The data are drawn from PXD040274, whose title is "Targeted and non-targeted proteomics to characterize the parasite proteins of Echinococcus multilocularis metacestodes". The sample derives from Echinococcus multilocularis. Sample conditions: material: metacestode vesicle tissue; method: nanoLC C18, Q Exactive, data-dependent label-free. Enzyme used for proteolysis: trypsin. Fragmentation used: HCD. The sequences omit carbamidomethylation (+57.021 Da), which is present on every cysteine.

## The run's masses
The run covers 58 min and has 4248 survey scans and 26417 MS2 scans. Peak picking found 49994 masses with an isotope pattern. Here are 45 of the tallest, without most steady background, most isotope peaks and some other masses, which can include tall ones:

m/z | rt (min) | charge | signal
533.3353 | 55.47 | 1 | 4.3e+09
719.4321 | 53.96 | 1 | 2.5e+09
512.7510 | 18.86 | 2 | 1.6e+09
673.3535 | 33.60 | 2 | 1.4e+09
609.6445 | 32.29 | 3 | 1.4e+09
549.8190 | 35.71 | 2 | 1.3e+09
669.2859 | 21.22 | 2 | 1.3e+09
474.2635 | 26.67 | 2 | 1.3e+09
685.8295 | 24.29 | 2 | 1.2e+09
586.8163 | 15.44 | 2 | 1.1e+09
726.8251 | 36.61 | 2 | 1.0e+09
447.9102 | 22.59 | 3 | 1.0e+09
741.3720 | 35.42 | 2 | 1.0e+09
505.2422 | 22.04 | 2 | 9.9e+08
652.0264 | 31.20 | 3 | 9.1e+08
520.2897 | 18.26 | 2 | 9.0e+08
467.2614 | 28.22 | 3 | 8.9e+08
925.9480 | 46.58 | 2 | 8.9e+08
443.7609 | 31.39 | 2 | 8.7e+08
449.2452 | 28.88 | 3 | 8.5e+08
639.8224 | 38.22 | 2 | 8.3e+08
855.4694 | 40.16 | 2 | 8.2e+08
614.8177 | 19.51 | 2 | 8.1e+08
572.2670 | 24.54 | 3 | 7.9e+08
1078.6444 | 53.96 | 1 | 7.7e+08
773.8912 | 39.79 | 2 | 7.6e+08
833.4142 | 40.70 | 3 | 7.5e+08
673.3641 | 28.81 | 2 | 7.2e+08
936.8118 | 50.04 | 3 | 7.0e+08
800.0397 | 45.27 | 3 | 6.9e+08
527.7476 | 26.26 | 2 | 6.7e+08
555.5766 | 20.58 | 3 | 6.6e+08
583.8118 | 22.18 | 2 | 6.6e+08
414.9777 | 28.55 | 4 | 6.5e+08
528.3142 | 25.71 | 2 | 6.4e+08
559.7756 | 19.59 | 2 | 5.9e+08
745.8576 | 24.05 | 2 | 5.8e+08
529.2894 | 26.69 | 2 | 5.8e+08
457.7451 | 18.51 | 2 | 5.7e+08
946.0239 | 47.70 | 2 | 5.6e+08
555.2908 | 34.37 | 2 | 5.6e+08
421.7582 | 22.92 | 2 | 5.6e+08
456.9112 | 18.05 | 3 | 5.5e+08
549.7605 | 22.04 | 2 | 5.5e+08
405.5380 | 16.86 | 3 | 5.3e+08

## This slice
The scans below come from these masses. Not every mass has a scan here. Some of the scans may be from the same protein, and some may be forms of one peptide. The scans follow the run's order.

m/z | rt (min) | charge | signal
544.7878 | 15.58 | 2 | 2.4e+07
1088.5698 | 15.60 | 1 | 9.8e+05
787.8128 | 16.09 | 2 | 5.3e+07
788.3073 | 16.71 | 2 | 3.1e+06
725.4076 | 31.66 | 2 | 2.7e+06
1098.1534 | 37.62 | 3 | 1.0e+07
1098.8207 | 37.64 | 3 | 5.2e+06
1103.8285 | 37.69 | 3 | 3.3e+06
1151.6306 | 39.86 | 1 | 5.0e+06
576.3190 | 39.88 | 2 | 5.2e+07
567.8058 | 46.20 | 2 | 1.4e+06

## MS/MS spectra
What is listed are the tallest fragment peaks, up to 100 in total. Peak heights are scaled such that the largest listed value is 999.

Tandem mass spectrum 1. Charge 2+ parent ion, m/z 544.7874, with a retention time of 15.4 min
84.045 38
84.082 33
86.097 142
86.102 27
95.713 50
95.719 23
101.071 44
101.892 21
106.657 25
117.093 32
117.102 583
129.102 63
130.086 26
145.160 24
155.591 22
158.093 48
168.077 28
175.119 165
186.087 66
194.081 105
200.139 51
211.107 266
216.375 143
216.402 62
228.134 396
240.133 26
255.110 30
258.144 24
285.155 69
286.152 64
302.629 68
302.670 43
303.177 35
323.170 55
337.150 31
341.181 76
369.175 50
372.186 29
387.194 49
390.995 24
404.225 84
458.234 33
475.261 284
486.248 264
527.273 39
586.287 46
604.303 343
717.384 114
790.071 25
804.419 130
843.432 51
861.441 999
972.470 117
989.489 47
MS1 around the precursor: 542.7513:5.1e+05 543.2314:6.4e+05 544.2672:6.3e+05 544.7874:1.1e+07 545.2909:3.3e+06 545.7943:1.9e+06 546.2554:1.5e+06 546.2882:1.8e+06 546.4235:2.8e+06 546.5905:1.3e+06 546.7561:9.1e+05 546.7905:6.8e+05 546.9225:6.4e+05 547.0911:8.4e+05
Sequences that fit: {"VQGSIEATQR": "confident, 99%"}
Protein: Thyroid hormone receptor interactor 10 (EmuJ_000125900, A0A087VYS2)
Marked peaks:
- 84.045: Imm-E-18
- 86.097: Imm-L/I
- 101.071: Imm-Q
- 158.093: y(1)-17
- 175.119: y(1)
- 186.087: int QG
- 200.139: a(2)
- 211.107: b(2)-17
- 228.134: b(2)
- 240.133: int GSI-18
- 258.144: int GSI
- 285.155: b(3)
- 286.152: y(2)-17
- 303.177: y(2)
- 372.186: b(4)
- 387.194: y(3)-17
- 404.225: y(3)
- 458.234: y(4)-17
- 475.261: y(4)
- 486.248: y(9)-18(2+)
- 586.287: y(5)-18
- 604.303: y(5)
- 717.384: y(6)
- 804.419: y(7)
- 843.432: y(8)-18
- 861.441: y(8)
- 972.470: y(9)-17
- 989.489: y(9)

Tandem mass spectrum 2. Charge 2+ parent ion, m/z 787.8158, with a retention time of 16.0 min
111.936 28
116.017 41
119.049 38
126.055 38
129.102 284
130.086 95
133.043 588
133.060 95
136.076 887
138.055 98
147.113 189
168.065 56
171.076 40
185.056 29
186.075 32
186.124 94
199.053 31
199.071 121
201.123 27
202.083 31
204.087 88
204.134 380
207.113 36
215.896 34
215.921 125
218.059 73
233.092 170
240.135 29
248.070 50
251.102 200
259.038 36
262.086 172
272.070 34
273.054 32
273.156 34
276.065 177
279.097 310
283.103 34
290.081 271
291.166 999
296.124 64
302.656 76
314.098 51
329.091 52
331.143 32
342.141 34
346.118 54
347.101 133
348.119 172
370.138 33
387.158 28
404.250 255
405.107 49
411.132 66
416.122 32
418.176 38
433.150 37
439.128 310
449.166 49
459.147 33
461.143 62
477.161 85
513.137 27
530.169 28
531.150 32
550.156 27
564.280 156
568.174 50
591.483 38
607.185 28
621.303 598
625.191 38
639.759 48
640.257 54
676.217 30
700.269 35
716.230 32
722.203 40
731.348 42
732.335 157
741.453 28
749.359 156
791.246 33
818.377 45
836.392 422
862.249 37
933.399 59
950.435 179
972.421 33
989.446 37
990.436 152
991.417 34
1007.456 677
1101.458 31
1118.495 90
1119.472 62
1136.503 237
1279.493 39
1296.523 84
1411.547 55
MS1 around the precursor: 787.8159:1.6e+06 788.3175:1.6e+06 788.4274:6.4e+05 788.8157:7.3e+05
Sequences that fit: {"YDCEGNSQGCISGK": "confident, 99%"}
Protein: Thyroid hormone receptor interactor 10 (EmuJ_000125900, A0A087VYS2)
Marked peaks:
- 129.102: y(1)-18
- 130.086: y(1)-17
- 133.043: Imm-C(cam)
- 136.076: Imm-Y
- 147.113: y(1)
- 186.124: y(2)-18
- 201.123: int IS
- 202.083: int NS
- 204.134: y(2)
- 218.059: int GC
- 248.070: int DC-28
- 251.102: a(2)
- 262.086: int CE-28
- 272.070: int CE-18
- 273.156: y(3)-18
- 276.065: int DC
- 279.097: b(2)
- 290.081: int CE
- 291.166: y(3)
- 329.091: int CEG-18
- 331.143: int GCI
- 346.118: int QGC
- 347.101: int CEG
- 404.250: y(4)
- 405.107: int DCE
- 411.132: a(3)
- 418.176: int GCIS
- 433.150: int SQGC
- 439.128: b(3)
- 461.143: int CEGN
- 550.156: b(4)-18
- 564.280: y(5)
- 568.174: b(4)
- 607.185: b(5)-18
- 621.303: y(6)
- 625.191: b(5)
- 639.759: y(12)-18(2+)
- 640.257: y(12)-17(2+)
- 722.203: b(6)-17
- 731.348: y(7)-18
- 732.335: y(7)-17
- 749.359: y(7)
- 818.377: y(8)-18
- 836.392: y(8)
- 950.435: y(9)
- 989.446: y(10)-18
- 990.436: y(10)-17
- 1007.456: y(10)
- 1118.495: y(11)-18
- 1119.472: y(11)-17
- 1136.503: y(11)
- 1279.493: y(12)-17
- 1296.523: y(12)
- 1411.547: y(13)

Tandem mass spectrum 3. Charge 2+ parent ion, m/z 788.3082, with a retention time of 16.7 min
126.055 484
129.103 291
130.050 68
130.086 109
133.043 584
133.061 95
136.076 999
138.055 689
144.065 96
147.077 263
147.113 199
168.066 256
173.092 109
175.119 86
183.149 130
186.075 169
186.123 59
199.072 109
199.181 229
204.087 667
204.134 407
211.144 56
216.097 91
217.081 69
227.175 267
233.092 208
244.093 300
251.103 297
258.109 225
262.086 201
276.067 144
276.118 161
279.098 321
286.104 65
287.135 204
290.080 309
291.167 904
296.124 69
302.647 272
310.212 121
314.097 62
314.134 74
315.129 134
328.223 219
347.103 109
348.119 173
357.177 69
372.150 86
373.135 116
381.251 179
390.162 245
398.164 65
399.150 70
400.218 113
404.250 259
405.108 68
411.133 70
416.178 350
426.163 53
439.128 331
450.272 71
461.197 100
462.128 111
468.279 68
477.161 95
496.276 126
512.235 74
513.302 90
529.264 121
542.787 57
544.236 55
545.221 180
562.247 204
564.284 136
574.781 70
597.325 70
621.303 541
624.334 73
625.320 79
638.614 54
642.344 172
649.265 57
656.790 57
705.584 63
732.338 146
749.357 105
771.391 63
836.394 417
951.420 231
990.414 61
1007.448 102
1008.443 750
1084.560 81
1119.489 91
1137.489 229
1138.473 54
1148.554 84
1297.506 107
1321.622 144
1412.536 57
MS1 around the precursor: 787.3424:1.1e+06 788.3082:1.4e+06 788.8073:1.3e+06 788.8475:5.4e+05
Compared with scan 2, the neutral mass is about 0.98 Da heavier. The peaks in common include that scan's y(1), y(2), y(3), y(4), y(5), y(6), y(7) and y(8). Shifted by that mass: scan 2's y(9) to 951.420, y(10) to 1008.443, y(11) to 1137.489, y(12) to 1297.506, y(13) to 1412.536.
Sequences that fit: {"YDCEGN(deam)SQGCISGK": "confident, 99%"}
Protein: Thyroid hormone receptor interactor 10 (EmuJ_000125900, A0A087VYS2)
Marked peaks:
- 129.103: y(1)-18
- 130.086: y(1)-17
- 133.043: Imm-C(cam)
- 136.076: Imm-Y
- 147.113: y(1)
- 186.123: y(2)-18
- 204.134: y(2)
- 251.103: a(2)
- 279.098: b(2)
- 291.167: y(3)
- 347.103: int CEG
- 404.250: y(4)
- 405.108: int DCE
- 411.133: a(3)
- 439.128: b(3)
- 462.128: int DCEG
- 564.284: y(5)
- 621.303: y(6)
- 649.265: y(12)(2+)
- 732.338: y(7)-17
- 749.357: y(7)
- 836.394: y(8)
- 951.420: y(9)
- 1008.443: y(10)
- 1137.489: y(11)
- 1297.506: y(12)
- 1412.536: y(13)

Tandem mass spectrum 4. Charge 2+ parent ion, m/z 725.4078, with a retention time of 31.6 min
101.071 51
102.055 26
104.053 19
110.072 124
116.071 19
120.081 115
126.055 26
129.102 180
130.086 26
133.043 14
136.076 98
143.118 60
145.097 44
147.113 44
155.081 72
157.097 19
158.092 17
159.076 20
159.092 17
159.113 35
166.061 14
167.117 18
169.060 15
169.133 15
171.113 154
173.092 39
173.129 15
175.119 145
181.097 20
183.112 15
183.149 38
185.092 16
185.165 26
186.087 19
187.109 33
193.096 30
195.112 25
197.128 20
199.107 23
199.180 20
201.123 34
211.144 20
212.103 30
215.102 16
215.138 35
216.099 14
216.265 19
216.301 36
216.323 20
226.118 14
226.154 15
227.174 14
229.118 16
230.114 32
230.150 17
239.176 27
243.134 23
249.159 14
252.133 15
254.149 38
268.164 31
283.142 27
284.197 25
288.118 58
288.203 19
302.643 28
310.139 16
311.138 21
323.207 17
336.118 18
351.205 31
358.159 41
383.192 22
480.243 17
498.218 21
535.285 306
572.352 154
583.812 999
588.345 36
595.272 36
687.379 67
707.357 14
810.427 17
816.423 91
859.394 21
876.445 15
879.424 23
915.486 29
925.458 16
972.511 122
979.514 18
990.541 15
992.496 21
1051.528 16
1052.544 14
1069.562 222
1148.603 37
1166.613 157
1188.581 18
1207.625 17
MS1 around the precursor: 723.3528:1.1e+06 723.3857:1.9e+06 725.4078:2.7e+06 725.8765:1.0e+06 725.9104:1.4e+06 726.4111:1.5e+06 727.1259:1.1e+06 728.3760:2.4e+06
Sequences that fit: {"VAIPPGVEDGQVLR": "confident, 99%"}
Protein: Protein tumorous imaginal discs (EmuJ_001009900, A0A068YC75)
Marked peaks:
- 101.071: Imm-Q
- 102.055: Imm-E
- 129.102: int GV-28
- 143.118: a(2)
- 155.081: int PG
- 157.097: int GV
- 158.092: y(1)-17
- 167.117: int PP-28
- 171.113: b(2)
- 175.119: y(1)
- 183.149: int IP-28
- 186.087: int GQ
- 195.112: int PP
- 201.123: int VE-28
- 211.144: int IP
- 229.118: int VE
- 252.133: int PPG
- 254.149: int PGV
- 284.197: b(3)
- 288.203: y(2)
- 351.205: int PPGV
- 383.192: int PGVE
- 480.243: int PPGVE
- 498.218: int PGVED
- 535.285: y(10)(2+)
- 572.352: y(5)
- 583.812: y(11)(2+)
- 595.272: int PPGVED
- 687.379: y(6)
- 816.423: y(7)
- 915.486: y(8)
- 972.511: y(9)
- 1052.544: y(10)-17
- 1069.562: y(10)
- 1148.603: y(11)-18
- 1166.613: y(11)

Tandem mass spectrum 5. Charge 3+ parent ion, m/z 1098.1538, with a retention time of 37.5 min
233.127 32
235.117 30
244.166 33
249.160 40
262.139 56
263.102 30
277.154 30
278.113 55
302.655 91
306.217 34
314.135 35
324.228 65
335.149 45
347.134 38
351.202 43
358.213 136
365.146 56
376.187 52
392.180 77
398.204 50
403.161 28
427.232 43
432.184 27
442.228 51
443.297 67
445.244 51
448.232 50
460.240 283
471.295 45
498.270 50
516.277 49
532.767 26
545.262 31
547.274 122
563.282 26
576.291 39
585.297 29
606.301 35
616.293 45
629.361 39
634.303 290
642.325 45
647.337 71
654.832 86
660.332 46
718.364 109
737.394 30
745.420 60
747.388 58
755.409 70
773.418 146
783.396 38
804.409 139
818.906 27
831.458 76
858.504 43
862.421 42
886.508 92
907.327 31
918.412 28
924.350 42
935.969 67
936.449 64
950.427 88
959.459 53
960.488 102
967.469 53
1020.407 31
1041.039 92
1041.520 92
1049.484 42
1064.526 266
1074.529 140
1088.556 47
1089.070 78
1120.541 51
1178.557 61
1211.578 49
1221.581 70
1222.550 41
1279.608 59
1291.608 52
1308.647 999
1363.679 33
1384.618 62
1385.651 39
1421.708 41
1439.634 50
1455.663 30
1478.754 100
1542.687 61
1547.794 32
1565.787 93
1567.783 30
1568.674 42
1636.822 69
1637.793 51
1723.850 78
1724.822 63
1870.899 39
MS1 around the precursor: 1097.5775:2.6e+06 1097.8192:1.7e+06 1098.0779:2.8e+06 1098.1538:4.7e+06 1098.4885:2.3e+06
Sequences that fit: {"YNSMGGDQALAEAQSSLECTNPYGISSPTDK at M+1": "confident, 98%"}
Protein: Thyroid hormone receptor interactor 10 (EmuJ_000125900, A0A087VYS2)
Marked peaks:
- 262.139: y(2)
- 278.113: b(2)
- 314.135: int PTD
- 347.134: b(3)-18
- 365.146: b(3)
- 403.161: int LEC
- 432.184: int NPYG
- 442.228: y(4)-18
- 460.240: y(4)
- 532.767: y(10)(2+)
- 547.274: y(5)
- 616.293: y(6)-18
- 634.303: y(6)
- 747.388: y(7)
- 804.409: y(8)
- 907.327: b(9)-17
- 924.350: b(9)
- 967.469: y(9)
- 1020.407: b(10)-17
- 1064.526: y(10)
- 1178.557: y(11)
- 1279.608: y(12)
- 1439.634: y(13)
- 1568.674: y(14)

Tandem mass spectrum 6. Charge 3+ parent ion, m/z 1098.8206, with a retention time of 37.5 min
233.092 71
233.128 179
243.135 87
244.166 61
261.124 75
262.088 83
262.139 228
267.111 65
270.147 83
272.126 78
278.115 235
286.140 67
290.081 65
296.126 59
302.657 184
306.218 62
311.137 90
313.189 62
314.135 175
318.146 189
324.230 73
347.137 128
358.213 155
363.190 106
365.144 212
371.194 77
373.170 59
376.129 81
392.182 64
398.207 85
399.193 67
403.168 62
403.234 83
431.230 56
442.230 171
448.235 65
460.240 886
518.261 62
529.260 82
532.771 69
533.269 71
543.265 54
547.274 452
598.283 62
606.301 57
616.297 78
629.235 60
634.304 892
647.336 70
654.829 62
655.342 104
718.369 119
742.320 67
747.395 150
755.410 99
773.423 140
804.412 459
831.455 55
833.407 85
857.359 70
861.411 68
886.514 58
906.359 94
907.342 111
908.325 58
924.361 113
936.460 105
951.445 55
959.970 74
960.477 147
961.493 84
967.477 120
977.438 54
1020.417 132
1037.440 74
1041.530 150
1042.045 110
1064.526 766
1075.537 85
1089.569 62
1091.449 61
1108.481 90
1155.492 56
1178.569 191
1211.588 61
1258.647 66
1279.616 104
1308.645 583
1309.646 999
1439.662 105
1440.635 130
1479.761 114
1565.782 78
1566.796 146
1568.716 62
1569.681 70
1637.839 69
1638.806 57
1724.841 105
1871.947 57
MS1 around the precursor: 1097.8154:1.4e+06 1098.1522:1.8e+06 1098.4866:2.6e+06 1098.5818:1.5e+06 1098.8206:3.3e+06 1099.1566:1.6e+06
Sequences that fit: {"YNSMGGDQALAEAQSSLECTNPYGISSPTDK at M+3": "probable, 95%"}
Protein: Thyroid hormone receptor interactor 10 (EmuJ_000125900, A0A087VYS2)
Marked peaks:
- 233.128: int PY-28
- 243.135: int LE
- 261.124: int PY
- 262.088: int CT
- 262.139: y(2)
- 272.126: int AEA
- 278.115: b(2)
- 286.140: int SPT
- 290.081: int EC
- 296.126: int PTD-18
- 313.189: int QAL
- 314.135: int PTD
- 318.146: int PYG
- 347.137: b(3)-18
- 363.190: y(3)
- 365.144: b(3)
- 373.170: int SSPT
- 376.129: int CTN
- 403.168: int LEC
- 431.230: int PYGI
- 442.230: y(4)-18
- 460.240: y(4)
- 518.261: int PYGIS
- 529.260: y(5)-18
- 532.771: y(10)(2+)
- 533.269: y(10)(2+) M+1
- 547.274: y(5)
- 616.297: y(6)-18
- 634.304: y(6)
- 747.395: y(7)
- 804.412: y(8)
- 907.342: b(9)-17
- 924.361: b(9)
- 967.477: y(9)
- 1020.417: b(10)-17
- 1037.440: b(10)
- 1064.526: y(10)
- 1091.449: b(11)-17
- 1108.481: b(11)
- 1178.569: y(11)
- 1279.616: y(12)
- 1439.662: y(13)
- 1568.716: y(14)

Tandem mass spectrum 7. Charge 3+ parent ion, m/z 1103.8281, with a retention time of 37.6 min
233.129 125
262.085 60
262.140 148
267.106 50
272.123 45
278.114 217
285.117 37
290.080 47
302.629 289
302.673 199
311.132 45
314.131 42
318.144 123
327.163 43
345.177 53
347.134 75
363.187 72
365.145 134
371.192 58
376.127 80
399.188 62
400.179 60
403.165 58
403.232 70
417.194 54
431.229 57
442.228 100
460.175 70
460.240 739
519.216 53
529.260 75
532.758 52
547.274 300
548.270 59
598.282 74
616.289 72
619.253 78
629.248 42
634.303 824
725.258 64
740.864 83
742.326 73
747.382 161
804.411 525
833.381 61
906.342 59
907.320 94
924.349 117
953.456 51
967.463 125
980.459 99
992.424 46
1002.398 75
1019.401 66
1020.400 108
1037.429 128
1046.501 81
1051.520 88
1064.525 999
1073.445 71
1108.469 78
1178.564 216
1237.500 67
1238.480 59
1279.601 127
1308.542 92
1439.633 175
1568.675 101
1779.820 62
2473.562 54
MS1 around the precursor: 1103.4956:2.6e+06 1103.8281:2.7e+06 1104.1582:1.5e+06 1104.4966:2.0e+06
Sequences that fit: {"YNSM(ox)GGDQALAEAQSSLECTNPYGISSPTDK at M+2": "probable, 85%"}
Protein: Thyroid hormone receptor interactor 10 (EmuJ_000125900, A0A087VYS2)
Marked peaks:
- 262.085: int CT
- 262.140: y(2)
- 272.123: int AEA
- 278.114: b(2)
- 290.080: int EC
- 318.144: int PYG
- 345.177: y(3)-18
- 347.134: b(3)-18
- 363.187: y(3)
- 365.145: b(3)
- 376.127: int CTN
- 400.179: int AEAQ
- 403.165: int LEC
- 417.194: int SSLE
- 431.229: int PYGI
- 442.228: y(4)-18
- 460.240: y(4)
- 529.260: y(5)-18
- 532.758: y(10)(2+)
- 547.274: y(5)
- 616.289: y(6)-18
- 634.303: y(6)
- 747.382: y(7)
- 804.411: y(8)
- 967.463: y(9)
- 1046.501: y(10)-18
- 1064.525: y(10)
- 1178.564: y(11)
- 1279.601: y(12)
- 1439.633: y(13)
- 1568.675: y(14)

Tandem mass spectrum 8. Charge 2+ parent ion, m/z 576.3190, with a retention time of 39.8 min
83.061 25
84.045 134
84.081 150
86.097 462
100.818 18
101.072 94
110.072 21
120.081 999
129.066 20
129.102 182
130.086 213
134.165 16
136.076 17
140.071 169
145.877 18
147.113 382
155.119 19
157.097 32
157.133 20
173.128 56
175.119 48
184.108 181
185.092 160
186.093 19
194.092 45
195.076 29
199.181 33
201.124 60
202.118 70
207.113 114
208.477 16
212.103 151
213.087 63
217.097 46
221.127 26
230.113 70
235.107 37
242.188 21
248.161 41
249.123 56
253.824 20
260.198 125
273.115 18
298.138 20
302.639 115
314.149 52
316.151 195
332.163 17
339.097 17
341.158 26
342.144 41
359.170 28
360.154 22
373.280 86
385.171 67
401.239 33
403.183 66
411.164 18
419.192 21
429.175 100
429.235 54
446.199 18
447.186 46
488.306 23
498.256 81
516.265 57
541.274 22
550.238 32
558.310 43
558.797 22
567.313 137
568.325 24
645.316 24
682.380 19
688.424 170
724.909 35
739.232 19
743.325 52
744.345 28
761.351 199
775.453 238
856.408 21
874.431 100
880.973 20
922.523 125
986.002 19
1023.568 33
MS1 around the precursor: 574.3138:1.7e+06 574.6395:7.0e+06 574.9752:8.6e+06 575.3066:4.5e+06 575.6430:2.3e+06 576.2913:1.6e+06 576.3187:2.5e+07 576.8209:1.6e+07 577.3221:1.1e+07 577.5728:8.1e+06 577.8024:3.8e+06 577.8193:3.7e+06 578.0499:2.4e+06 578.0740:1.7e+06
Sequences that fit: {"QTFSLSDLIK": "confident, 99%"}
Protein: Thyroid hormone receptor interactor 10 (EmuJ_000125900, A0A087VYS2)
Marked peaks:
- 84.045: Imm-Q-17
- 84.081: Imm-K-17
- 86.097: Imm-L/I
- 101.072: a(1)
- 120.081: Imm-F
- 129.102: y(1)-18
- 130.086: y(1)-17
- 147.113: y(1)
- 173.128: int SL-28
- 201.124: int SL
- 202.118: a(2)
- 207.113: int FS-28
- 212.103: b(2)-18
- 213.087: b(2)-17
- 217.097: int FS-18
- 221.127: int TF-28
- 230.113: b(2)
- 235.107: int FS
- 242.188: y(2)-18
- 249.123: int TF
- 260.198: y(2)
- 298.138: int LSD-18
- 316.151: int LSD
- 359.170: b(3)-18
- 360.154: b(3)-17
- 373.280: y(3)
- 403.183: int SLSD
- 429.235: int LSDL
- 446.199: b(4)-18
- 447.186: b(4)-17
- 488.306: y(4)
- 558.310: y(5)-17
- 567.313: prec-18(2+)
- 688.424: y(6)
- 761.351: b(7)-18
- 775.453: y(7)
- 874.431: b(8)-18
- 922.523: y(8)
- 1023.568: y(9)

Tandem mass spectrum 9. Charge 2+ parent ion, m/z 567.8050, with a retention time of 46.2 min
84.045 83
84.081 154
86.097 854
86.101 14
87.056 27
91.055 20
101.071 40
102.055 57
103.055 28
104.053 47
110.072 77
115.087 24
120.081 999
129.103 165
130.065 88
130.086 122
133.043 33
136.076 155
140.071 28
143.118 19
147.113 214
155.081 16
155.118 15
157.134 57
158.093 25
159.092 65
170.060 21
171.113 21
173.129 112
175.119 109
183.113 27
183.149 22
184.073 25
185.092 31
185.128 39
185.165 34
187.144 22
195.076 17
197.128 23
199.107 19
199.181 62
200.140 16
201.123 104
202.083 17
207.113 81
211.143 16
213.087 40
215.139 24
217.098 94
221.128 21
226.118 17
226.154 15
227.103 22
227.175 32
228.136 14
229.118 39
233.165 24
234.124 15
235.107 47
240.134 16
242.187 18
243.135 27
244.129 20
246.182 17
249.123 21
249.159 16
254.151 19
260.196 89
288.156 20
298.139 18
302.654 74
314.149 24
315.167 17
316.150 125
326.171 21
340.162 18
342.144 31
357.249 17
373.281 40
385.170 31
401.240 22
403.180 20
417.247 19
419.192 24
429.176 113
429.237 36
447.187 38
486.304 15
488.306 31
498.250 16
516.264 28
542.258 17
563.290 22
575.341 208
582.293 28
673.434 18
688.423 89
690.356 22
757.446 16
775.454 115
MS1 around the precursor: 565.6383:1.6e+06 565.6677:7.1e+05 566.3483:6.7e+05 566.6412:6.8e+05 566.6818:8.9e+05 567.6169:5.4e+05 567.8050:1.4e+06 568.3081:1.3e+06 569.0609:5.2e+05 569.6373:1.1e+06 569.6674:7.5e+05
Relative to scan 8, this peptide measures about 17.03 Da lighter. Shared peaks include scan 8's y(1), y(2), y(3), y(4), y(6) and y(7). Shifted by that mass: that scan's b(2) to 213.087.
Sequences that fit: {"(pyro)-QTFSLSDLIK": "confident, 99%"}
Protein: Thyroid hormone receptor interactor 10 (EmuJ_000125900, A0A087VYS2)
Marked peaks:
- 84.045: a(1)
- 84.081: Imm-K-17
- 86.097: Imm-L/I
- 101.071: Imm-Q
- 120.081: Imm-F
- 129.103: y(1)-18
- 130.086: y(1)-17
- 147.113: y(1)
- 173.129: int SL-28
- 183.113: int SL-18
- 185.092: a(2)
- 195.076: b(2)-18
- 199.181: int LI-28
- 201.123: int SL
- 207.113: int FS-28
- 213.087: b(2)
- 217.098: int FS-18
- 221.128: int TF-28
- 227.175: int LI
- 229.118: int DL
- 235.107: int FS
- 242.187: y(2)-18
- 249.123: int TF
- 260.196: y(2)
- 288.156: int SLS
- 298.139: int LSD-18
- 316.150: int LSD
- 342.144: b(3)-18
- 373.281: y(3)
- 403.180: int SLSD
- 419.192: a(4)
- 429.176: b(4)-18
- 429.237: int LSDL
- 447.187: b(4)
- 488.306: y(4)
- 542.258: b(5)-18
- 575.341: y(5)
- 688.423: y(6)
- 757.446: y(7)-18
- 775.454: y(7)

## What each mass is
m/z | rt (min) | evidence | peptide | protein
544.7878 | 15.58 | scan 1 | VQGSIEATQR | Thyroid hormone receptor interactor 10 (A0A087VYS2)
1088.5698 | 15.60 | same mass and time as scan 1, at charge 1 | VQGSIEATQR | Thyroid hormone receptor interactor 10 (A0A087VYS2)
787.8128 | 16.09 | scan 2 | YDCEGNSQGCISGK | Thyroid hormone receptor interactor 10 (A0A087VYS2)
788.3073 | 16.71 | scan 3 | YDCEGN(deam)SQGCISGK | Thyroid hormone receptor interactor 10 (A0A087VYS2)
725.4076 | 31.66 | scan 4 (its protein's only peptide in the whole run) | VAIPPGVEDGQVLR | Protein tumorous imaginal discs (A0A068YC75) (rests on one peptide)
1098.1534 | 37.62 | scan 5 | YNSMGGDQALAEAQSSLECTNPYGISSPTDK at M+1 | Thyroid hormone receptor interactor 10 (A0A087VYS2)
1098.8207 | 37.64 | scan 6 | YNSMGGDQALAEAQSSLECTNPYGISSPTDK at M+3 | Thyroid hormone receptor interactor 10 (A0A087VYS2)
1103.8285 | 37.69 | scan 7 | YNSM(ox)GGDQALAEAQSSLECTNPYGISSPTDK at M+2 | Thyroid hormone receptor interactor 10 (A0A087VYS2)
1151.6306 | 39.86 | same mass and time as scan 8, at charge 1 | QTFSLSDLIK | Thyroid hormone receptor interactor 10 (A0A087VYS2)
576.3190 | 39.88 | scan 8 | QTFSLSDLIK | Thyroid hormone receptor interactor 10 (A0A087VYS2)
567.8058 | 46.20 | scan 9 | (pyro)-QTFSLSDLIK | Thyroid hormone receptor interactor 10 (A0A087VYS2)

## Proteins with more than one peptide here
- Scans 1, 2, 3, 5, 6, 7, 8 and 9: 4 peptides of Thyroid hormone receptor interactor 10 (EmuJ_000125900, A0A087VYS2). These scans cover residues 382-391, 418-427, 433-463 and 510-523 of its 539 residues.